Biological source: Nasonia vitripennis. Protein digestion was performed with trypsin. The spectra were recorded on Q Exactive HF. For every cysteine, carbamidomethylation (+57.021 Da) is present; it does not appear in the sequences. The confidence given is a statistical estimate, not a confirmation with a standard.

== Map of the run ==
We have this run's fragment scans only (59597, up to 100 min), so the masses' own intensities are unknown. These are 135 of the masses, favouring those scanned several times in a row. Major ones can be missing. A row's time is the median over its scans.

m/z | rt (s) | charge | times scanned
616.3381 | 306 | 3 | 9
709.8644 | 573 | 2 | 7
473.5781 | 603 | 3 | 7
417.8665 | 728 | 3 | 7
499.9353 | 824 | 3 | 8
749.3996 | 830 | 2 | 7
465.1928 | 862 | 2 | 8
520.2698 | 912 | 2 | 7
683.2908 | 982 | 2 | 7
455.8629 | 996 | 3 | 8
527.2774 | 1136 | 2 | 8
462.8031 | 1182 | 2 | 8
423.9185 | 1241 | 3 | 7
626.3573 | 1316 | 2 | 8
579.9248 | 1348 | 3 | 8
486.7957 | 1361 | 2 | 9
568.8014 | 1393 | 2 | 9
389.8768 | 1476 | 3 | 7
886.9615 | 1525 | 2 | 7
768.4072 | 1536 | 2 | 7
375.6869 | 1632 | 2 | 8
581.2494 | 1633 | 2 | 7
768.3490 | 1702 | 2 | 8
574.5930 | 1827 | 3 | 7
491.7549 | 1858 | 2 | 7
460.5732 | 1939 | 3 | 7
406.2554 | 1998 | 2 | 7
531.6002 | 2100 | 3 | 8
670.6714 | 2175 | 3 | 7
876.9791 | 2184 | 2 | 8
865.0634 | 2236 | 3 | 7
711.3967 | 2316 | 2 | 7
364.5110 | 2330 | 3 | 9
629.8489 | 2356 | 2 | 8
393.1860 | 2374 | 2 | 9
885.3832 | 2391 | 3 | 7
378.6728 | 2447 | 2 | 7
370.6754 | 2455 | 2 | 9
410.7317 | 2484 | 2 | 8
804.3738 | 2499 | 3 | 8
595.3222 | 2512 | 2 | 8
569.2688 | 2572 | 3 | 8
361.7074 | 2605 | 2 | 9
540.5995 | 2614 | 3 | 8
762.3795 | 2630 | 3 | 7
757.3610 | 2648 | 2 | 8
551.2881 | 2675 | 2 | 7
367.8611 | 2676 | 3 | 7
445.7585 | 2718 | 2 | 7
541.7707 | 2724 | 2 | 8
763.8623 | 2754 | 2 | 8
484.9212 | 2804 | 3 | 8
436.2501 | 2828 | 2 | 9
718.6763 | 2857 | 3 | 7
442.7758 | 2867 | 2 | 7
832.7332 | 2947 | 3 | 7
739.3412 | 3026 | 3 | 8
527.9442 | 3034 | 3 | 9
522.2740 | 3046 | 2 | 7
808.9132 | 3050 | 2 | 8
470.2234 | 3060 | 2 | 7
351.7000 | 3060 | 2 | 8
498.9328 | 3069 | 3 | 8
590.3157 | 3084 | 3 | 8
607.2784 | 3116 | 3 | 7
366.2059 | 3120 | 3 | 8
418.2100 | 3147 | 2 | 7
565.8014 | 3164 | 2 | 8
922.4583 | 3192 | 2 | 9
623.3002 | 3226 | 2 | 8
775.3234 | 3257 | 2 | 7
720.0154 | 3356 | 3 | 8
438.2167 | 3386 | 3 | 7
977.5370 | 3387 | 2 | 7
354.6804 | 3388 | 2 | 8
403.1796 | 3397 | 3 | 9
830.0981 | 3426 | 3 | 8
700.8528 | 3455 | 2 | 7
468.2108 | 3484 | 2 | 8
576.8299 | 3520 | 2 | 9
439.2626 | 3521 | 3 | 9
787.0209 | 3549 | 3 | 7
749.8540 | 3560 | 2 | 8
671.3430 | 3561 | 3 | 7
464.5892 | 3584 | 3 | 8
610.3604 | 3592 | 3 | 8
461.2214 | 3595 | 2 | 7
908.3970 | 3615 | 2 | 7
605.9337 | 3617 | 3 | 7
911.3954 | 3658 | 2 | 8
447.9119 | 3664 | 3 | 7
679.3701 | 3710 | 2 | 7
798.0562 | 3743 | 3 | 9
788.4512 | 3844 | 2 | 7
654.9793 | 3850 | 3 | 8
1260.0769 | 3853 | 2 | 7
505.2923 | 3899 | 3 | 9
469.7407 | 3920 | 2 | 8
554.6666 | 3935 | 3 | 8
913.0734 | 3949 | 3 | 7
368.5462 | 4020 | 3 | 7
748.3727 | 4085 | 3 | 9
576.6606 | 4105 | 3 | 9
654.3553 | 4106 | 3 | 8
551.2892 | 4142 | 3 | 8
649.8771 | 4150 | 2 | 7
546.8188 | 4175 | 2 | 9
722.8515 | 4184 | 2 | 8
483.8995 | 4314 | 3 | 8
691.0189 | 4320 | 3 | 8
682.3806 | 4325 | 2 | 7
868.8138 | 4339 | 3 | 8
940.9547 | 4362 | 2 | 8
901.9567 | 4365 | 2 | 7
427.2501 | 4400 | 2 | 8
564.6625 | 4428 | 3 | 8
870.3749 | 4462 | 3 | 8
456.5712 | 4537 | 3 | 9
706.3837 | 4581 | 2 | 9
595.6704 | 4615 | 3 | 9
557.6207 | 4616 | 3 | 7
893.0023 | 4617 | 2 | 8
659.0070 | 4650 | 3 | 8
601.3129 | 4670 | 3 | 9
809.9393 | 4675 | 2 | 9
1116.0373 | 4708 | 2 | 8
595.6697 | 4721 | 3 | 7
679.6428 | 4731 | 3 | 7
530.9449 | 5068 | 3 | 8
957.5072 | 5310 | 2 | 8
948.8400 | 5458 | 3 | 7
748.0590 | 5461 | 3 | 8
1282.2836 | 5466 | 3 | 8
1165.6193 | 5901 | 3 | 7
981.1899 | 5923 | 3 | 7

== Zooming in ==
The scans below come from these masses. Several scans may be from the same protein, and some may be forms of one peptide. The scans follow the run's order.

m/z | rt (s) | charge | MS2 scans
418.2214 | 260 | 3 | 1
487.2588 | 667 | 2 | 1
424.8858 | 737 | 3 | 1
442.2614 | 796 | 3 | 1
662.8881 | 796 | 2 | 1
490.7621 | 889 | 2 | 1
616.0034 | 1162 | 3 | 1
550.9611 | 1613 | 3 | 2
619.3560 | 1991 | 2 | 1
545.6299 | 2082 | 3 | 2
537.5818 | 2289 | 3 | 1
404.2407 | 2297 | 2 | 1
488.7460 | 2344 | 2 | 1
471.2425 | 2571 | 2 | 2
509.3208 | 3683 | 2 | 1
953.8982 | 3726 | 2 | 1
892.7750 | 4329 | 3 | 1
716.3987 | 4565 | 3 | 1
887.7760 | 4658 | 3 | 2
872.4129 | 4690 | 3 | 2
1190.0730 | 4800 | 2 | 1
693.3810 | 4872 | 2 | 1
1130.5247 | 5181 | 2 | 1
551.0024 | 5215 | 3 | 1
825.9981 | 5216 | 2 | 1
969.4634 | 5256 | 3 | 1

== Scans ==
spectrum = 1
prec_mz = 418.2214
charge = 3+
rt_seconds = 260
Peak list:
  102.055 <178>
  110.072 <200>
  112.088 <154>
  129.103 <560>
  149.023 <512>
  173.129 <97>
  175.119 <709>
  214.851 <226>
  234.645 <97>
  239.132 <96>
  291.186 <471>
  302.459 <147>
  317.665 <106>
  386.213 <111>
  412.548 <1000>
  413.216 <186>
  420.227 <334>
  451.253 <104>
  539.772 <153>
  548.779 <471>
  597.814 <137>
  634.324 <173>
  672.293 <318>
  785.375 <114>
Peak assignments: 102.055 (E immonium) | 110.072 (H immonium) | 112.088 (R-NH3 immonium) | 175.119 (y1) | 234.645 (y3++) | 291.186 (y4++) | 386.213 (a3) | 412.548 (precursor-NH3+++) | 420.227 (y6++) | 451.253 (y3-NH3) | 539.772 (b8++) | 548.779 (y8++) | 672.293 (b5) | 785.375 (b6)
Match: RQEEELHRR - very strong

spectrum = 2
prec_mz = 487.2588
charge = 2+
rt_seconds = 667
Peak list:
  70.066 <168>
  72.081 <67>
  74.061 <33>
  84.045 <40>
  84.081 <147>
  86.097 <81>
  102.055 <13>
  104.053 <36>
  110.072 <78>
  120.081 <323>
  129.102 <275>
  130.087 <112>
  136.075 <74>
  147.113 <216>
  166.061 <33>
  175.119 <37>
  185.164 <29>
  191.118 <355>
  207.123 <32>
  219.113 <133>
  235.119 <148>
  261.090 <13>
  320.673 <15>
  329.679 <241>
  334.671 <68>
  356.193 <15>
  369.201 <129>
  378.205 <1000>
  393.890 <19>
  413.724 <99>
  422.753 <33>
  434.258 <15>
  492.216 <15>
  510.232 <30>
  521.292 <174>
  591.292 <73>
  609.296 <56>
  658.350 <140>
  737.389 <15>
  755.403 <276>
Peak assignments: 70.066 (P immonium) | 72.081 (V immonium) | 74.061 (T immonium) | 84.081 (K-NH3 immonium) | 110.072 (H immonium) | 120.081 (F immonium) | 129.102 (y1-H2O) | 130.087 (y1-NH3) | 147.113 (y1) | 191.118 (a2) | 207.123 (int. PH-CO) | 219.113 (b2) | 235.119 (int. PH) | 320.673 (y6-H2O++) | 329.679 (y6++) | 369.201 (y7-H2O++) | 378.205 (y7++) | 413.724 (y8++) | 434.258 (y4) | 510.232 (int. PHSST) | 521.292 (y5) | 609.296 (int. PHSSTV) | 658.350 (y6) | 737.389 (y7-H2O) | 755.403 (y7)
Match: FAPHSSTVK - very strong

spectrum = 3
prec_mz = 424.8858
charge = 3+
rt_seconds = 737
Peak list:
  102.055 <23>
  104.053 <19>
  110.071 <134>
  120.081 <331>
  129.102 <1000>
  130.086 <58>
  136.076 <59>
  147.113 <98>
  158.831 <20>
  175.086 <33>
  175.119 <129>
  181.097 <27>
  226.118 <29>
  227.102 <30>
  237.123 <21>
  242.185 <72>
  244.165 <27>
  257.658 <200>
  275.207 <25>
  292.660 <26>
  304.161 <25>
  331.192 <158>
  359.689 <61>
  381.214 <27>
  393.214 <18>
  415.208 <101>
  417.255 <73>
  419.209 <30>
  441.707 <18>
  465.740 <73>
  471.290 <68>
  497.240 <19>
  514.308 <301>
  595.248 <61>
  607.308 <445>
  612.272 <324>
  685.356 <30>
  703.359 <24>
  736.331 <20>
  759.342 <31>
Peak assignments: 120.081 (F immonium) | 175.119 (y1) | 257.658 (y4++) | 331.192 (y5++) | 417.255 (y3) | 419.209 (precursor-NH3+++) | 497.240 (b4) | 514.308 (y4) | 595.248 (b5-NH3) | 612.272 (b5) | 759.342 (b6)
Match: QRPDDFPNKR - very strong

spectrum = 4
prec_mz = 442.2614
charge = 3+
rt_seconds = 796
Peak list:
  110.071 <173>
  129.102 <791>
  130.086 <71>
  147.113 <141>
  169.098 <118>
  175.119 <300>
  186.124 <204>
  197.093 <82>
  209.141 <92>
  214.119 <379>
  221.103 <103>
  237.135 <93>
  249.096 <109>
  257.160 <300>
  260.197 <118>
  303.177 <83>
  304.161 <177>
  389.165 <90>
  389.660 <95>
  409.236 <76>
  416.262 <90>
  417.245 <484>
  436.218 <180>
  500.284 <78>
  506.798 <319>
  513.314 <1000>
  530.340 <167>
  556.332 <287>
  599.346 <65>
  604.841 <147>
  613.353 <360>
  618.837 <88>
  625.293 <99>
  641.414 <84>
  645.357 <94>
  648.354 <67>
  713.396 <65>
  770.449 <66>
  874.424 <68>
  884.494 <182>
Peak assignments: 175.119 (y1) | 186.124 (a2) | 197.093 (b2-NH3) | 214.119 (b2) | 257.160 (y4++) | 303.177 (y2) | 409.236 (y10+++) | 416.262 (y3) | 500.284 (int. KNEK) | 506.798 (y8++) | 513.314 (y4) | 556.332 (y9++) | 604.841 (y10-NH3++) | 613.353 (y10++) | 641.414 (y5) | 770.449 (y6) | 884.494 (y7)
Match: VNVKNEKPLQR - very strong

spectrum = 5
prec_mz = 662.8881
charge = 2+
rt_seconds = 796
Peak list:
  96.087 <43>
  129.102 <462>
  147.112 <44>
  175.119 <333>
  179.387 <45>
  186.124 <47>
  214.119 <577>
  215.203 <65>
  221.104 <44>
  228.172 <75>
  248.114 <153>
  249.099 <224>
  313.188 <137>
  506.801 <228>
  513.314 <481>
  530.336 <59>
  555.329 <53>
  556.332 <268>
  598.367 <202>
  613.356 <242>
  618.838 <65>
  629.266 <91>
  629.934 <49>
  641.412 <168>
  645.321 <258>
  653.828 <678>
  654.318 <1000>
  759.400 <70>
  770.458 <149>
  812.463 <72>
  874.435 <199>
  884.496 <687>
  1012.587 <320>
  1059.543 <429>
The same neutral mass as scan 4, in a different charge state and at about the same time. Shared peaks include scan 4's y1, y4, y5, y6, y7, y8++, y9++ and y10++.
Peak assignments: 175.119 (y1) | 186.124 (a2) | 214.119 (b2) | 228.172 (int. VK) | 313.188 (b3) | 506.801 (y8++) | 513.314 (y4) | 555.329 (b5) | 556.332 (y9++) | 613.356 (y10++) | 641.412 (y5) | 770.458 (y6) | 812.463 (b7) | 884.496 (y7) | 1012.587 (y8)
Match: VNVKNEKPLQR - very strong

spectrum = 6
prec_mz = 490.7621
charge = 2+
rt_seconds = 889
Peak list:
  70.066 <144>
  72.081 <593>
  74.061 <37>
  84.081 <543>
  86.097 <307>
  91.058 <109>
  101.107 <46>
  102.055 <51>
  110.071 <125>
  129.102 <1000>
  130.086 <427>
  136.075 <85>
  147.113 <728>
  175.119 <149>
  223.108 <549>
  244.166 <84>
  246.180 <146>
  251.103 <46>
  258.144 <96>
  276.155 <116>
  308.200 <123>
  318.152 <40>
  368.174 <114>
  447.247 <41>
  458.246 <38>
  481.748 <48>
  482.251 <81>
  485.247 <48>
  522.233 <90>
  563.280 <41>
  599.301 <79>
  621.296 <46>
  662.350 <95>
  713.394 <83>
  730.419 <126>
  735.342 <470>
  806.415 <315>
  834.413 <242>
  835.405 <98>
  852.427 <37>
Peak assignments: 72.081 (V immonium) | 84.081 (K-NH3 immonium) | 101.107 (K immonium) | 129.102 (y1-H2O) | 130.086 (y1-NH3) | 136.075 (Y immonium) | 147.113 (y1) | 223.108 (a2) | 246.180 (y2) | 251.103 (b2) | 308.200 (y5++) | 368.174 (b6++) | 447.247 (y7++) | 482.251 (precursor-NH3++) | 485.247 (int. DRVN) | 522.233 (b4) | 621.296 (b5) | 713.394 (y6-NH3) | 730.419 (y6) | 735.342 (b6) | 806.415 (a7) | 834.413 (b7)
Match: SYDRVNVK - very strong

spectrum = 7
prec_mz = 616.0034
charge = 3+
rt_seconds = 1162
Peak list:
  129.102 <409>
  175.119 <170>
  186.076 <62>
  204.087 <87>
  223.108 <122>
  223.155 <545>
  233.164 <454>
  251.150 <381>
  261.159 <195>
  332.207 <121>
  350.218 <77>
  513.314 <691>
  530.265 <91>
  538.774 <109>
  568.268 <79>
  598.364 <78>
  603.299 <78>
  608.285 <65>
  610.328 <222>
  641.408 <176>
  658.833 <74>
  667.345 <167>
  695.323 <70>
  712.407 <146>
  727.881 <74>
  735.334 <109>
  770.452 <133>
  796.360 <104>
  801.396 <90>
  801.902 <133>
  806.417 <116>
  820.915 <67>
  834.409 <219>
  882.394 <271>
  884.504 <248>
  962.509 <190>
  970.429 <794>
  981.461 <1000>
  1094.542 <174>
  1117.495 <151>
Relative to scan 4, the neutral mass is about 521.23 Da heavier. Shared peaks include that scan's y1, y4, y5 and y6. Shifted by that mass: that scan's b2 to 735.334 (b6 here).
Peak assignments: 175.119 (y1) | 223.108 (a2) | 513.314 (y4) | 530.265 (b9-NH3++) | 538.774 (b9++) | 603.299 (b10++) | 610.328 (precursor-NH3+++) | 641.408 (y5) | 658.833 (b11-NH3++) | 667.345 (b11++) | 735.334 (b6) | 770.452 (y6) | 806.417 (a7) | 834.409 (b7) | 962.509 (b8)
Match: SYDRVNVKNEKPLQR - very strong

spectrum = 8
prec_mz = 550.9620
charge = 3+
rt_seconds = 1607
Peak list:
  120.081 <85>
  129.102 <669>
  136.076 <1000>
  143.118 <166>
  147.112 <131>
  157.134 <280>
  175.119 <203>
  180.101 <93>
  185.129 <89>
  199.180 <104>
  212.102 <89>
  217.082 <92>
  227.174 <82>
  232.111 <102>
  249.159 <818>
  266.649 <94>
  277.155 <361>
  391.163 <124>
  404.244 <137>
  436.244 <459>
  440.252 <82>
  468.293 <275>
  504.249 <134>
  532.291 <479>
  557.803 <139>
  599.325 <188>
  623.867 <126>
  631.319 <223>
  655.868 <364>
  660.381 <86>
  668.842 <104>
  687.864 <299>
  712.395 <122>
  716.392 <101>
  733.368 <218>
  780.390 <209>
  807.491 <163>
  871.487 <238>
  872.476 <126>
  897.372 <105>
Peak assignments: 136.076 (Y immonium) | 175.119 (y1) | 199.180 (int. LI-CO) | 212.102 (int. PN) | 227.174 (int. LI) | 249.159 (a2) | 266.649 (y4++) | 277.155 (b2) | 391.163 (int. M[+15.9949]KD) | 404.244 (y7-CH4SO++) | 436.244 (y7++) | 468.293 (y4-CH4SO) | 504.249 (int. IM[+15.9949]KD) | 532.291 (y4) | 557.803 (y9++) | 599.325 (y10-CH4SO++) | 631.319 (y10++) | 655.868 (y11-CH4SO++) | 660.381 (y5) | 687.864 (y11++) | 716.392 (b6-CH4SO) | 780.390 (b6) | 871.487 (y7)
Match: YLIM[+15.9949]KDPNKPM[+15.9949]IR - very strong

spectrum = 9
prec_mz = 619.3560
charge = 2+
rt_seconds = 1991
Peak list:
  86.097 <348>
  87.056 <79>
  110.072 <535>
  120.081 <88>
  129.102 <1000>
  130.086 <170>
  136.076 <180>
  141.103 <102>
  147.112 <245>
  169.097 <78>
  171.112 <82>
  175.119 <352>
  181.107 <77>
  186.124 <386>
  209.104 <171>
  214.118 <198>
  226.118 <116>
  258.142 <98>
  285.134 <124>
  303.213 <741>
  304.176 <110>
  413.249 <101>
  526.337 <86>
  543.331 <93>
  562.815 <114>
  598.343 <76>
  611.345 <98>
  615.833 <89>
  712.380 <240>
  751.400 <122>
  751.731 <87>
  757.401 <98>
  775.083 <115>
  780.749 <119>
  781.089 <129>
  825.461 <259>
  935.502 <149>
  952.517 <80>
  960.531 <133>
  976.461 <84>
Peak assignments: 86.097 (L/I immonium) | 87.056 (N immonium) | 120.081 (F immonium) | 171.112 (b2) | 175.119 (y1) | 303.213 (y2) | 413.249 (b4) | 526.337 (b5) | 562.815 (y9++) | 712.380 (y5) | 825.461 (y6) | 935.502 (b8)
Match: IGNKLFFDKR - very strong

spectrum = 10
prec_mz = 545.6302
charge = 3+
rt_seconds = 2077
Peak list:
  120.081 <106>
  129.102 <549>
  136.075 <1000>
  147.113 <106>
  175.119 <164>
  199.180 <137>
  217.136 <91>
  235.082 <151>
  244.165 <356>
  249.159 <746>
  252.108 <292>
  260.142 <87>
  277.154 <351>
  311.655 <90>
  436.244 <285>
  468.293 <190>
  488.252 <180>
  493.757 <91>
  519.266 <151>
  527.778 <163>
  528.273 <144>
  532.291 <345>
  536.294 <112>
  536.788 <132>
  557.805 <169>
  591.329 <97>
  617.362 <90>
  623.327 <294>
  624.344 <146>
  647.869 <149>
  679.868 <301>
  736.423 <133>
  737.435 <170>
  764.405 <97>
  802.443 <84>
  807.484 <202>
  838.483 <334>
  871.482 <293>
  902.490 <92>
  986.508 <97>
Compared with scan 8, this peptide measures about 16.00 Da lighter. The peaks in common include that scan's b2, y1, y4, y7, y7++ and y9++. Shifted by that mass, divided by the ion's charge: scan 8's b6 to 764.405, y10++ to 623.327, y11++ to 679.868.
Peak assignments: 136.075 (Y immonium) | 175.119 (y1) | 249.159 (a2) | 260.142 (int. MK) | 277.154 (b2) | 436.244 (y7++) | 468.293 (y4-CH4SO) | 488.252 (b8++) | 493.757 (y8++) | 532.291 (y4) | 557.805 (y9++) | 591.329 (y10-CH4SO++) | 623.327 (y10++) | 647.869 (y11-CH4SO++) | 679.868 (y11++) | 764.405 (b6) | 807.484 (y7-CH4SO) | 871.482 (y7) | 986.508 (y8)
Match: YLIMKDPNKPM[+15.9949]IR - very strong

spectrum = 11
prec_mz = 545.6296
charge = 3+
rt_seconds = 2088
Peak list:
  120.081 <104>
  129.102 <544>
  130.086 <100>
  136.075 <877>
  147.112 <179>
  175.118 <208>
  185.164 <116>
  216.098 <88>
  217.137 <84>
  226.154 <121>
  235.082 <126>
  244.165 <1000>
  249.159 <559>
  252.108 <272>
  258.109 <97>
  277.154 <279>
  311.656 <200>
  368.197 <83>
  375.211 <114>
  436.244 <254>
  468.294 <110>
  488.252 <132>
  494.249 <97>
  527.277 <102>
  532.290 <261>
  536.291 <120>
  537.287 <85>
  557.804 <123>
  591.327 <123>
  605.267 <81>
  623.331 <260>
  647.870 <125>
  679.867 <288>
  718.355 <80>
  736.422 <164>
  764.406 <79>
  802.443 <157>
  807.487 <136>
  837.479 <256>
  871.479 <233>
The same precursor as scan 10 and at about the same time. Shared peaks include that scan's b8++, y1, y4, y7, y7++, y9++, y10++ and y11++.
Peak assignments: 136.075 (Y immonium) | 175.118 (y1) | 226.154 (int. KP) | 249.159 (a2) | 277.154 (b2) | 436.244 (y7++) | 468.294 (y4-CH4SO) | 488.252 (b8++) | 532.290 (y4) | 557.804 (y9++) | 591.327 (y10-CH4SO++) | 623.331 (y10++) | 647.870 (y11-CH4SO++) | 679.867 (y11++) | 764.406 (b6) | 807.487 (y7-CH4SO) | 871.479 (y7)
Match: YLIMKDPNKPM[+15.9949]IR - very strong

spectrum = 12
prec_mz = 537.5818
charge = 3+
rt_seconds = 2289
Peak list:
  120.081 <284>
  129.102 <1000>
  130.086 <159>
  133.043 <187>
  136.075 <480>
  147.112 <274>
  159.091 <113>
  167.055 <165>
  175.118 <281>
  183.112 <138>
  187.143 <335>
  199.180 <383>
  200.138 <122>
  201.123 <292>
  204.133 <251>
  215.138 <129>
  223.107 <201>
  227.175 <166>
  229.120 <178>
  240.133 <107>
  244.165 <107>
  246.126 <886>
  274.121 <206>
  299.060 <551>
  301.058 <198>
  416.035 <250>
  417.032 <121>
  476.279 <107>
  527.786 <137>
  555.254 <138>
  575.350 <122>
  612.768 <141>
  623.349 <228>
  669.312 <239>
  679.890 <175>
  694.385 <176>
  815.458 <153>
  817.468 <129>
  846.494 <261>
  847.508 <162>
Peak assignments: 129.102 (y1-H2O) | 130.086 (y1-NH3) | 133.043 (a1) | 147.112 (y1) | 204.133 (y2) | 246.126 (a2) | 274.121 (b2) | 555.254 (y9++) | 612.768 (y10++) | 669.312 (y11++)
Match: CIIDICM[+15.9949]NQKDGK - strong

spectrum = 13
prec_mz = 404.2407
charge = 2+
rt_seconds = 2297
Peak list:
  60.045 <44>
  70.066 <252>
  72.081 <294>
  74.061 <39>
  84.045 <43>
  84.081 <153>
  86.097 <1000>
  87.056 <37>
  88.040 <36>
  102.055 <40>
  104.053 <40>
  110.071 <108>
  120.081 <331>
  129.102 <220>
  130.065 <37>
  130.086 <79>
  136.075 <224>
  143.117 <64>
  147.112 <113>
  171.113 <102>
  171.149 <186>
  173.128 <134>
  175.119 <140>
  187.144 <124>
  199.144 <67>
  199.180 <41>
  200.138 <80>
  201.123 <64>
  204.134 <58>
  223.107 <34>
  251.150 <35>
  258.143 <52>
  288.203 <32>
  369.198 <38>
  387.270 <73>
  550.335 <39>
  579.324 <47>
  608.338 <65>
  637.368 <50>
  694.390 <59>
Peak assignments: 60.045 (S immonium) | 72.081 (V immonium) | 86.097 (L/I immonium) | 136.075 (Y immonium) | 143.117 (a2) | 171.113 (b2) | 175.119 (y1) | 258.143 (b3) | 387.270 (y3) | 550.335 (y4) | 637.368 (y5) | 694.390 (y6)
Match: LGSYLVR - strong / IGSYLVR - very weak
Leucine and isoleucine cannot be told apart here.

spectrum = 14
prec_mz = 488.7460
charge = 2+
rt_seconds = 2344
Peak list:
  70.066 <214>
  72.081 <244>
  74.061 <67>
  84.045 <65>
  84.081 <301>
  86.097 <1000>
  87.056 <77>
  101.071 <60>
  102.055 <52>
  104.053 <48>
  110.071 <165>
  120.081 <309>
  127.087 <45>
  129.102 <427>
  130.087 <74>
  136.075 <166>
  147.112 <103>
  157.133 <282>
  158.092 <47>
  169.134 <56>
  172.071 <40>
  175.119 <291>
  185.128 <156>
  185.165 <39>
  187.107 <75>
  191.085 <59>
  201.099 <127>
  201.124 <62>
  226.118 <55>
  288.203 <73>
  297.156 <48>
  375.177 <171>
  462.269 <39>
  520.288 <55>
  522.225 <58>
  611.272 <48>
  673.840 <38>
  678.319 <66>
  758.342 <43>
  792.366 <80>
Peak assignments: 72.081 (V immonium) | 84.045 (E-H2O immonium) | 86.097 (L/I immonium) | 87.056 (N immonium) | 102.055 (E immonium) | 157.133 (a2) | 158.092 (y1-NH3) | 172.071 (int. NG) | 175.119 (y1) | 185.128 (b2) | 375.177 (y2-H2O) | 522.225 (y3) | 678.319 (y5) | 792.366 (y6)
Match: LANGVEW[+31.9898]R - strong

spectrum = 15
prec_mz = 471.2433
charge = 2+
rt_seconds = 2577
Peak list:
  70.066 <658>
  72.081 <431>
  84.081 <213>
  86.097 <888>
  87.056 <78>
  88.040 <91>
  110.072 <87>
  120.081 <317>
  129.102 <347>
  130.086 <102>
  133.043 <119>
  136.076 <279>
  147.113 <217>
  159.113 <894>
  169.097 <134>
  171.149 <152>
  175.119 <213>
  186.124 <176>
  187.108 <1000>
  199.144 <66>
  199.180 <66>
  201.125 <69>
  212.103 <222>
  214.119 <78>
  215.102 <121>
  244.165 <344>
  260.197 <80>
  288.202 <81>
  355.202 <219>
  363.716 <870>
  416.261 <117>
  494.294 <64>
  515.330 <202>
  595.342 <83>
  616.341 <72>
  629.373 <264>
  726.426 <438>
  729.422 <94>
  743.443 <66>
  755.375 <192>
Peak assignments: 72.081 (V immonium) | 84.081 (K-NH3 immonium) | 86.097 (L/I immonium) | 120.081 (F immonium) | 129.102 (y1-H2O) | 130.086 (y1-NH3) | 133.043 (C(cam) immonium) | 147.113 (y1) | 159.113 (a2) | 169.097 (b2-H2O) | 187.108 (b2) | 260.197 (y2) | 494.294 (y4) | 595.342 (y5) | 755.375 (y6)
Match: SVCTSFLK - very strong
Likely co-fragmented peptide: DVPNVQLR (2+, m/z 470.76): 175.119 (y1) | 215.102 (b2) | 288.202 (y2) | 416.261 (y3) | 515.330 (y4) | 629.373 (y5) | 726.426 (y6)

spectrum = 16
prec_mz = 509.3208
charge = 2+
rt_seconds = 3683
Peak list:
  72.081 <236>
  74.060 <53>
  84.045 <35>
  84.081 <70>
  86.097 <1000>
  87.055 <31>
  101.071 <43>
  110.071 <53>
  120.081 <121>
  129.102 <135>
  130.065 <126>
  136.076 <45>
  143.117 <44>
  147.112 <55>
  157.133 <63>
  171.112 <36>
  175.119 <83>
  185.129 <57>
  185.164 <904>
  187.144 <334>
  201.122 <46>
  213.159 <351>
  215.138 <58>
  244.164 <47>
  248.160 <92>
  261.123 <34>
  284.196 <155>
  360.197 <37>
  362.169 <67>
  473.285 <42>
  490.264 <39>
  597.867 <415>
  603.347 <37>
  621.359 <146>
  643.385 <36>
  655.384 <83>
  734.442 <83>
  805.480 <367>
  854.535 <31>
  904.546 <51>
Peak assignments: 72.081 (V immonium) | 74.060 (T immonium) | 84.081 (K-NH3 immonium) | 86.097 (L/I immonium) | 129.102 (y1-H2O) | 136.076 (Y immonium) | 143.117 (int. VA-CO) | 147.112 (y1) | 157.133 (int. AI-CO) | 171.112 (int. VA) | 185.129 (int. AI) | 185.164 (a2) | 213.159 (b2) | 248.160 (y2) | 261.123 (int. PY) | 284.196 (b3) | 362.169 (int. PYT) | 490.264 (y4-H2O) | 603.347 (y5-H2O) | 621.359 (y5) | 734.442 (y6) | 805.480 (y7) | 904.546 (y8)
Match: IVAILPYTK - very strong

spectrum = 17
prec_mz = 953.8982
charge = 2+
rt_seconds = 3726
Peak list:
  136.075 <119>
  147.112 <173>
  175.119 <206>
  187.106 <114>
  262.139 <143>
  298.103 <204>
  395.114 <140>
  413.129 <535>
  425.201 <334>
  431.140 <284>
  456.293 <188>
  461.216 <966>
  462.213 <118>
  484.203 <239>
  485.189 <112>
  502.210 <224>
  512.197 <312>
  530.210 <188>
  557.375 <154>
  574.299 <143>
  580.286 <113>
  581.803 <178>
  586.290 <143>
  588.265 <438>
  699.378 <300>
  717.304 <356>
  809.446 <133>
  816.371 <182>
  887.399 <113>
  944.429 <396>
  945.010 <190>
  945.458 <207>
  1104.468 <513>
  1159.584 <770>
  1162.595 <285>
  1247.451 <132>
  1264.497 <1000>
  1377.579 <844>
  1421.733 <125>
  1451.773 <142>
Peak assignments: 136.075 (Y immonium) | 147.112 (y1) | 262.139 (y2) | 298.103 (b3-H2O) | 413.129 (b4-H2O) | 425.201 (y3) | 431.140 (b4) | 502.210 (a5) | 512.197 (b5-H2O) | 530.210 (b5) | 588.265 (y4) | 717.304 (y5) | 816.371 (y6) | 887.399 (y7) | 944.429 (y8) | 1104.468 (y9) | 1247.451 (y10-NH3) | 1264.497 (y10) | 1377.579 (y11)
Match: EGEDVLCCGAVEYYDK - very strong

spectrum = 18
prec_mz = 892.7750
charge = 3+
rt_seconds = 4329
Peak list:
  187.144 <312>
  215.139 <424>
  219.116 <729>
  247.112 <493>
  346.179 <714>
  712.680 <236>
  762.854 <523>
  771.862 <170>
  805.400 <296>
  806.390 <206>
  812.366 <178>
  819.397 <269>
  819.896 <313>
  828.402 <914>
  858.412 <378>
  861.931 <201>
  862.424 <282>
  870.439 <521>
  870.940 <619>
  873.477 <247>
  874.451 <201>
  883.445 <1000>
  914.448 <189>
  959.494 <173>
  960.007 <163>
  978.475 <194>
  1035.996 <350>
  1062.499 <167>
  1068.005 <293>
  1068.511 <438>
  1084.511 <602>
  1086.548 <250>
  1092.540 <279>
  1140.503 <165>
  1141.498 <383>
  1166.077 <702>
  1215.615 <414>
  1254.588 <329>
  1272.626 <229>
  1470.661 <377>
Peak assignments: 219.116 (a2) | 247.112 (b2) | 346.179 (b3) | 805.400 (y14-H2O++) | 858.412 (y7) | 914.448 (y16++) | 978.475 (y17++) | 1035.996 (y18++) | 1084.511 (y9) | 1092.540 (y19++) | 1166.077 (y20++) | 1215.615 (y21++)
Match: M[+15.9949]VVFLDQLSNVSDKPEPECISPR - strong

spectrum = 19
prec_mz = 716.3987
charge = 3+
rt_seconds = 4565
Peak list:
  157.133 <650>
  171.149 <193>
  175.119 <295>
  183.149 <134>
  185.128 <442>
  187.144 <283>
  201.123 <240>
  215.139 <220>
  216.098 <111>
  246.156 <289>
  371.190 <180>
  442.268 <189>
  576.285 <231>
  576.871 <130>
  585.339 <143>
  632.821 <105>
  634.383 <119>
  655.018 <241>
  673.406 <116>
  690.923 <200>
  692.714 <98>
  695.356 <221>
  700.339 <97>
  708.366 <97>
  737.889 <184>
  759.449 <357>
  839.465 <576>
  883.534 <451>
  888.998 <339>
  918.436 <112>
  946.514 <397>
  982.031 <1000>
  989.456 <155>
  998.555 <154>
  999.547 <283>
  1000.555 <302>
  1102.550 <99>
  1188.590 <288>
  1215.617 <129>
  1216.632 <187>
Peak assignments: 157.133 (a2) | 175.119 (y1) | 185.128 (b2) | 201.123 (int. SL) | 371.190 (b4) | 442.268 (y8++) | 576.285 (b10++) | 576.871 (y10++) | 585.339 (y5-NH3) | 632.821 (b11++) | 634.383 (y11++) | 655.018 (y17+++) | 673.406 (y6) | 690.923 (y12++) | 692.714 (y18+++) | 737.889 (b13++) | 759.449 (y13++) | 839.465 (y14++) | 883.534 (y8) | 888.998 (y15++) | 946.514 (y16++) | 982.031 (y17++)
Match: ALADVCHLDRIPLANSLLR - very strong

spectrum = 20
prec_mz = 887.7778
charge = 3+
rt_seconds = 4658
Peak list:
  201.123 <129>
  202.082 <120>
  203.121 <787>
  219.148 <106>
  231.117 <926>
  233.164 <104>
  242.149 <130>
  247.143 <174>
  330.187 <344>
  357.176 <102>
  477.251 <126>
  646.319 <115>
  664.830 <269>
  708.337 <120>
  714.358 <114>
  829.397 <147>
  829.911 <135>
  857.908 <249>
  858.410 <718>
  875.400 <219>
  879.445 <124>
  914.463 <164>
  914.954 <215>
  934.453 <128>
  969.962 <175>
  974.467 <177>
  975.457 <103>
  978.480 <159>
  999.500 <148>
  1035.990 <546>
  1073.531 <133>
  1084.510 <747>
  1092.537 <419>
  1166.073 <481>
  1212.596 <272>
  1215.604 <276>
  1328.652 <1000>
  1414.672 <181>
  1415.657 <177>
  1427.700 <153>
Peak assignments: 201.123 (int. LS) | 202.082 (int. SN) | 203.121 (a2) | 219.148 (int. VF-CO) | 231.117 (b2) | 242.149 (int. QL) | 247.143 (int. VF) | 330.187 (b3) | 357.176 (int. LDQ) | 477.251 (b4) | 857.908 (y15++) | 858.410 (y7) | 914.463 (y16++) | 969.962 (y17-NH3++) | 978.480 (y17++) | 1035.990 (y18++) | 1084.510 (y9) | 1092.537 (y19++) | 1166.073 (y20++) | 1212.596 (y10) | 1215.604 (y21++) | 1414.672 (y12)
Match: MVVFLDQLSNVSDKPEPECISPR with an M+1 precursor - very strong

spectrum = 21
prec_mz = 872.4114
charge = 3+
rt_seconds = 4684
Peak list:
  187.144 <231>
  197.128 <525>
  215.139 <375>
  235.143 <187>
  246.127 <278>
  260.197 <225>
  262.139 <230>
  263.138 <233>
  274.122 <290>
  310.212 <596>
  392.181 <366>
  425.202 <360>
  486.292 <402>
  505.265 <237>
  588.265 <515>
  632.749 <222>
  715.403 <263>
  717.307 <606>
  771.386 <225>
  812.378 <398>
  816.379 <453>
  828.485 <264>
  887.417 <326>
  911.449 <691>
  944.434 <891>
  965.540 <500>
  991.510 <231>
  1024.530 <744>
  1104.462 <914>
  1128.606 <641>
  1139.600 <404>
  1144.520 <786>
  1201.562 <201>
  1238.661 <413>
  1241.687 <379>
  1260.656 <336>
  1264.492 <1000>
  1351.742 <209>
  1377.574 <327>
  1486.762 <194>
Against scan 17, the neutral mass is about 708.43 Da heavier. Recurring here: scan 17's y4, y5, y6, y7, y8, y9, y10 and y11. Shifted by that mass: that scan's b5 to 1238.661 (b12 here).
Peak assignments: 187.144 (a2) | 197.128 (b2-H2O) | 215.139 (b2) | 246.127 (int. LC-CO) | 262.139 (y2) | 274.122 (int. LC) | 310.212 (b3-H2O) | 392.181 (int. VEY) | 425.202 (y3) | 588.265 (y4) | 632.749 (y10++) | 717.307 (y5) | 816.379 (y6) | 887.417 (y7) | 944.434 (y8) | 1104.462 (y9) | 1139.600 (b11) | 1144.520 (y20++) | 1238.661 (b12) | 1264.492 (y10) | 1351.742 (b13) | 1377.574 (y11)
Match: LTLPGVKEGEDVLCCGAVEYYDK - strong

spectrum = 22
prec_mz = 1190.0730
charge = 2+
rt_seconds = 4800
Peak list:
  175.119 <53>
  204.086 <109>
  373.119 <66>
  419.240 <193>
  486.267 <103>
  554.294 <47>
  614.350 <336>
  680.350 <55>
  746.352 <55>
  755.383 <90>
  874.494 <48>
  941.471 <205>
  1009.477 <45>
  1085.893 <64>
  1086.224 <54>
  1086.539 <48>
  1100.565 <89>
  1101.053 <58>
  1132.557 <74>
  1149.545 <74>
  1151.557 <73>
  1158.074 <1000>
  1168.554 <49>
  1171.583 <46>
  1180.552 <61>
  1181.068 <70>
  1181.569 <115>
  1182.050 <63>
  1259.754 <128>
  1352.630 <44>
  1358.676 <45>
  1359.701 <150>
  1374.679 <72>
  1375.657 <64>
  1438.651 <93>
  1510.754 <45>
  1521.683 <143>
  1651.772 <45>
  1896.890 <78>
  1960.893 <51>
Peak assignments: 175.119 (y1) | 419.240 (y3) | 746.352 (y6-CH4SO) | 941.471 (b9) | 1132.557 (y19++) | 1158.074 (precursor-CH4SO++) | 1181.068 (precursor-H2O++) | 1181.569 (precursor-H2O++ M+1) | 1438.651 (y11) | 1896.890 (b17-CH4SO) | 1960.893 (b17)
Match: DASVTVRPDWVTIEEM[+15.9949]DFPR - weak

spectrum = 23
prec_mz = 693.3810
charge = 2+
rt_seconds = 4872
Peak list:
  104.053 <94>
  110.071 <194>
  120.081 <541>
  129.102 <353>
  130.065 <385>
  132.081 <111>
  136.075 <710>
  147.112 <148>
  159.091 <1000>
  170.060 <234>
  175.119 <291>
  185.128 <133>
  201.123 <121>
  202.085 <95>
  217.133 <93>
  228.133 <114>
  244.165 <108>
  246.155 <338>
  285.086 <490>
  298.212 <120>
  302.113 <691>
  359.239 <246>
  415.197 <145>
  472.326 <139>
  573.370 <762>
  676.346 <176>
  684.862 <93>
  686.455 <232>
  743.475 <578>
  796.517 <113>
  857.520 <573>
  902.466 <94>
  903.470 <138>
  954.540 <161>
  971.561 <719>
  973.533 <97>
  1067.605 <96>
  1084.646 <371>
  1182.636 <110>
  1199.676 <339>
Peak assignments: 159.091 (W immonium) | 175.119 (y1) | 185.128 (int. IA) | 228.133 (int. LN) | 246.155 (y2) | 298.212 (int. LIA) | 302.113 (b2) | 359.239 (y3) | 415.197 (b3) | 472.326 (y4) | 573.370 (y5) | 684.862 (precursor-NH3++) | 686.455 (y6) | 743.475 (y7) | 857.520 (y8) | 954.540 (y9-NH3) | 971.561 (y9) | 1084.646 (y10) | 1182.636 (y11-NH3) | 1199.676 (y11)
Match: WDLNNGITLIAR - very strong

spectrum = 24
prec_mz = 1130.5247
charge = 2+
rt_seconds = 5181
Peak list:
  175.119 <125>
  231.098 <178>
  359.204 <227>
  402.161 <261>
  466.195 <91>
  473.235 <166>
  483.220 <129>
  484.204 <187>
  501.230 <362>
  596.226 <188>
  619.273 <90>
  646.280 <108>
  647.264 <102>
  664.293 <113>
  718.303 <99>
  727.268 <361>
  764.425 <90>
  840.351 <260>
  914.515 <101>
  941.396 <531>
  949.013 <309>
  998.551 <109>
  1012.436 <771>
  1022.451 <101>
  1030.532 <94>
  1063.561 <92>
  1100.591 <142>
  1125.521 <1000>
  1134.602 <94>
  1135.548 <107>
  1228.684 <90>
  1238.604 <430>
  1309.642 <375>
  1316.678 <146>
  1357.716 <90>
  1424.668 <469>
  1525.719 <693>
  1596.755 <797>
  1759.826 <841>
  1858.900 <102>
Peak assignments: 175.119 (y1) | 231.098 (b2) | 402.161 (b4) | 473.235 (a5) | 483.220 (b5-H2O) | 484.204 (b5-NH3) | 501.230 (b5) | 596.226 (y4) | 646.280 (b6-H2O) | 647.264 (b6-NH3) | 664.293 (b6) | 718.303 (b7-NH3) | 727.268 (y5) | 840.351 (y6) | 941.396 (y7) | 1012.436 (y8) | 1022.451 (b10) | 1125.521 (y9) | 1238.604 (y10) | 1309.642 (y11) | 1424.668 (y12) | 1525.719 (y13) | 1596.755 (y14) | 1759.826 (y15) | 1858.900 (y16)
Match: TEGNVYATDAILATIMCCTR - very strong

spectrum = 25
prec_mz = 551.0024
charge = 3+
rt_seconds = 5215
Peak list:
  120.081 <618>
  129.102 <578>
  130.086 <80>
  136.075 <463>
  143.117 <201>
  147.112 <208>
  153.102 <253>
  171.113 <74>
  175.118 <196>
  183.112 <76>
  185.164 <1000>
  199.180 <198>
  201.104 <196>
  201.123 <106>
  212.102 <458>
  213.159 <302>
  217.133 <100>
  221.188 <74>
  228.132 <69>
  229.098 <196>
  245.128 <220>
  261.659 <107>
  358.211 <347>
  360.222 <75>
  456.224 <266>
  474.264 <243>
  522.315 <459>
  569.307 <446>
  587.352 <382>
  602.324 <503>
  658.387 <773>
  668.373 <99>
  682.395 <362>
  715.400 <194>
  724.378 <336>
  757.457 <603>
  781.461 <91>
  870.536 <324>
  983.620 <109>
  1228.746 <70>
Peak assignments: 120.081 (F immonium) | 129.102 (y1-H2O) | 130.086 (y1-NH3) | 143.117 (int. VA-CO) | 147.112 (y1) | 171.113 (int. VA) | 185.164 (a2) | 212.102 (int. PN) | 213.159 (b2) | 217.133 (int. PF-CO) | 228.132 (int. LN) | 245.128 (int. PF) | 358.211 (int. PFI) | 360.222 (y3) | 456.224 (int. PNPF) | 474.264 (y4) | 569.307 (int. PNPFI) | 587.352 (y5) | 658.387 (y6) | 668.373 (b6) | 757.457 (y7) | 781.461 (b7) | 870.536 (y8) | 983.620 (y9)
Match: LVPNPFIIVALNNVK - very strong

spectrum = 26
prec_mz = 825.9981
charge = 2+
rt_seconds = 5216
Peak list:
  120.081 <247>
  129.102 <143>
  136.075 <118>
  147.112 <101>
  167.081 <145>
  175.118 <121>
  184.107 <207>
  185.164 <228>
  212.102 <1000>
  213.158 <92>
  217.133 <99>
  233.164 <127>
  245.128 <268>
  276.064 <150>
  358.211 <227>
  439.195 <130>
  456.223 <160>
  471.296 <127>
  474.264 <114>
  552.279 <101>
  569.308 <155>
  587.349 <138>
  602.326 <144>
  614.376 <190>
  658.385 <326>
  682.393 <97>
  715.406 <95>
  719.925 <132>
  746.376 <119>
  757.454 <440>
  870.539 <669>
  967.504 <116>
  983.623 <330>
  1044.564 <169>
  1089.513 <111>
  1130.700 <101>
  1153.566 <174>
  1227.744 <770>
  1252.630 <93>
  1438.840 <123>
The same neutral mass as scan 25, at another charge and at about the same time. Recurring here: that scan's b2, y1, y4, y5, y6, y7, y8 and y9.
Peak assignments: 120.081 (F immonium) | 129.102 (y1-H2O) | 147.112 (y1) | 184.107 (int. PN-CO) | 185.164 (a2) | 212.102 (int. PN) | 213.158 (b2) | 217.133 (int. PF-CO) | 245.128 (int. PF) | 358.211 (int. PFI) | 456.223 (int. PNPF) | 471.296 (int. PFII) | 474.264 (y4) | 569.308 (int. PNPFI) | 587.349 (y5) | 614.376 (y11++) | 658.385 (y6) | 682.393 (int. PNPFII) | 719.925 (y13++) | 757.454 (y7) | 870.539 (y8) | 983.623 (y9) | 1130.700 (y10) | 1227.744 (y11) | 1438.840 (y13)
Match: LVPNPFIIVALNNVK - very strong

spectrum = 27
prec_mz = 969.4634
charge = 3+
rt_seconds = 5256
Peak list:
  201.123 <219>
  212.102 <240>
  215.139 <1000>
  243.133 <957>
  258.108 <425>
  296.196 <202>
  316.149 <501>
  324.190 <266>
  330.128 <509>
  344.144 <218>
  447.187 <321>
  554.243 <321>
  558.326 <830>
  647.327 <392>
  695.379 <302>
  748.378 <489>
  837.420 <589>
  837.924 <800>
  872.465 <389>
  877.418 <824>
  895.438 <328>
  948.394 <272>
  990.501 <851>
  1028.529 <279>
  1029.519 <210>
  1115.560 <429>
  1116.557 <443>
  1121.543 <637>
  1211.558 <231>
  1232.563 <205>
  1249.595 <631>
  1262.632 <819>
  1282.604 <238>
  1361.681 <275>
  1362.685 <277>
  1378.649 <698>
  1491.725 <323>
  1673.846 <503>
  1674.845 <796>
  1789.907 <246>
Peak assignments: 215.139 (a2) | 243.133 (b2) | 316.149 (int. DSI) | 324.190 (b3-H2O) | 330.128 (int. VDD) | 344.144 (int. DDL) | 554.243 (b5-H2O) | 558.326 (y5) | 695.379 (y6) | 837.420 (y14++) | 837.924 (y14++ M+1) | 1028.529 (y8) | 1115.560 (y9) | 1116.557 (y9 M+1) | 1262.632 (y10) | 1361.681 (y11) | 1362.685 (y11 M+1) | 1378.649 (y24-H2O++) | 1673.846 (y14) | 1674.845 (y14 M+1)
Match: ELVDDLDDSIDPNTVFSWFHPNVTK with an M+3 precursor - moderate / ELVDDLDDSIDPN[+0.9840]TVFSWFHPNVTK with an M+2 precursor - very weak
Either deamidation, or the instrument picked a heavier isotope.

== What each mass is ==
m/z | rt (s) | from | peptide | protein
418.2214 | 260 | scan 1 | RQEEELHRR | RRM domain-containing protein (A0A7M7QUH8)
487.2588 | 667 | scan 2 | FAPHSSTVK | RRM domain-containing protein (A0A7M7QUH8)
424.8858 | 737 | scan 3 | QRPDDFPNKR | RRM domain-containing protein (A0A7M7QUH8)
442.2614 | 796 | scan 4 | VNVKNEKPLQR | Eukaryotic translation initiation factor 3 subunit D (K7IM66)
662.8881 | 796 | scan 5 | VNVKNEKPLQR | Eukaryotic translation initiation factor 3 subunit D (K7IM66)
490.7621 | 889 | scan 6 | SYDRVNVK | Eukaryotic translation initiation factor 3 subunit D (K7IM66)
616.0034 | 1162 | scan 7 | SYDRVNVKNEKPLQR | Eukaryotic translation initiation factor 3 subunit D (K7IM66)
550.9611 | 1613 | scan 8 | YLIM[+15.9949]KDPNKPM[+15.9949]IR | Eukaryotic translation initiation factor 3 subunit D (K7IM66)
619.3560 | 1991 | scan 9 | IGNKLFFDKR | Eukaryotic translation initiation factor 3 subunit D (K7IM66)
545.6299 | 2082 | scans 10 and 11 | YLIMKDPNKPM[+15.9949]IR | Eukaryotic translation initiation factor 3 subunit D (K7IM66)
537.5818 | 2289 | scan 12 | CIIDICM[+15.9949]NQKDGK | Eukaryotic translation initiation factor 3 subunit D (K7IM66)
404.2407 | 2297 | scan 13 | LGSYLVR | Ras GTPase-activating protein 1 (A0A7M7Q9Z1)
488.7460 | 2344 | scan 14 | LANGVEW[+31.9898]R | Eukaryotic translation initiation factor 3 subunit D (K7IM66)
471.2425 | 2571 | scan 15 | SVCTSFLK | Ras GTPase-activating protein 1 (A0A7M7Q9Z1)
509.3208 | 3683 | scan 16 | IVAILPYTK | Ras GTPase-activating protein 1 (A0A7M7Q9Z1)
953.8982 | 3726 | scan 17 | EGEDVLCCGAVEYYDK | Eukaryotic translation initiation factor 3 subunit D (K7IM66)
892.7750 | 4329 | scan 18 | M[+15.9949]VVFLDQLSNVSDKPEPECISPR | Ras GTPase-activating protein 1 (A0A7M7Q9Z1)
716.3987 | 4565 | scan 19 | ALADVCHLDRIPLANSLLR | Ras GTPase-activating protein 1 (A0A7M7Q9Z1)
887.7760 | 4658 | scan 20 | MVVFLDQLSNVSDKPEPECISPR with an M+1 precursor | Ras GTPase-activating protein 1 (A0A7M7Q9Z1)
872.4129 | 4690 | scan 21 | LTLPGVKEGEDVLCCGAVEYYDK | Eukaryotic translation initiation factor 3 subunit D (K7IM66)
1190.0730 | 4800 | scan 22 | DASVTVRPDWVTIEEM[+15.9949]DFPR (uncertain) | Eukaryotic translation initiation factor 3 subunit D (K7IM66), if the peptide is right
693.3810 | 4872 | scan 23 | WDLNNGITLIAR | Eukaryotic translation initiation factor 3 subunit D (K7IM66)
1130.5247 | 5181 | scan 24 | TEGNVYATDAILATIMCCTR | Eukaryotic translation initiation factor 3 subunit D (K7IM66)
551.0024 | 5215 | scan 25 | LVPNPFIIVALNNVK | Ras GTPase-activating protein 1 (A0A7M7Q9Z1)
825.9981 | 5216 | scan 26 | LVPNPFIIVALNNVK | Ras GTPase-activating protein 1 (A0A7M7Q9Z1)
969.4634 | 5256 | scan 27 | ELVDDLDDSIDPNTVFSWFHPNVTK with an M+3 precursor (uncertain) | Ras GTPase-activating protein 1 (A0A7M7Q9Z1)

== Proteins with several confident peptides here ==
- Scans 1, 2 and 3: 3 peptides of RRM domain-containing protein (A0A7M7QUH8). These scans cover residues 283-291, 502-510 and 634-643 of its 646 residues.
- Scans 4, 5, 6, 7, 8, 9, 10, 11, 12, 14, 17, 21, 23 and 24: 11 peptides of Eukaryotic translation initiation factor 3 subunit D (K7IM66). These scans cover residues 193-230, 252-271, 283-292, 373-384, 413-420 and 503-528 of its 558 residues. Scan 22 may belong here too.
- Scans 13, 15, 16, 18, 19, 20, 25, 26 and 27: 7 peptides of Ras GTPase-activating protein 1 (A0A7M7Q9Z1). These scans cover residues 97-103, 179-187, 229-253, 509-523, 637-655, 701-708 and 864-886 of its 943 residues.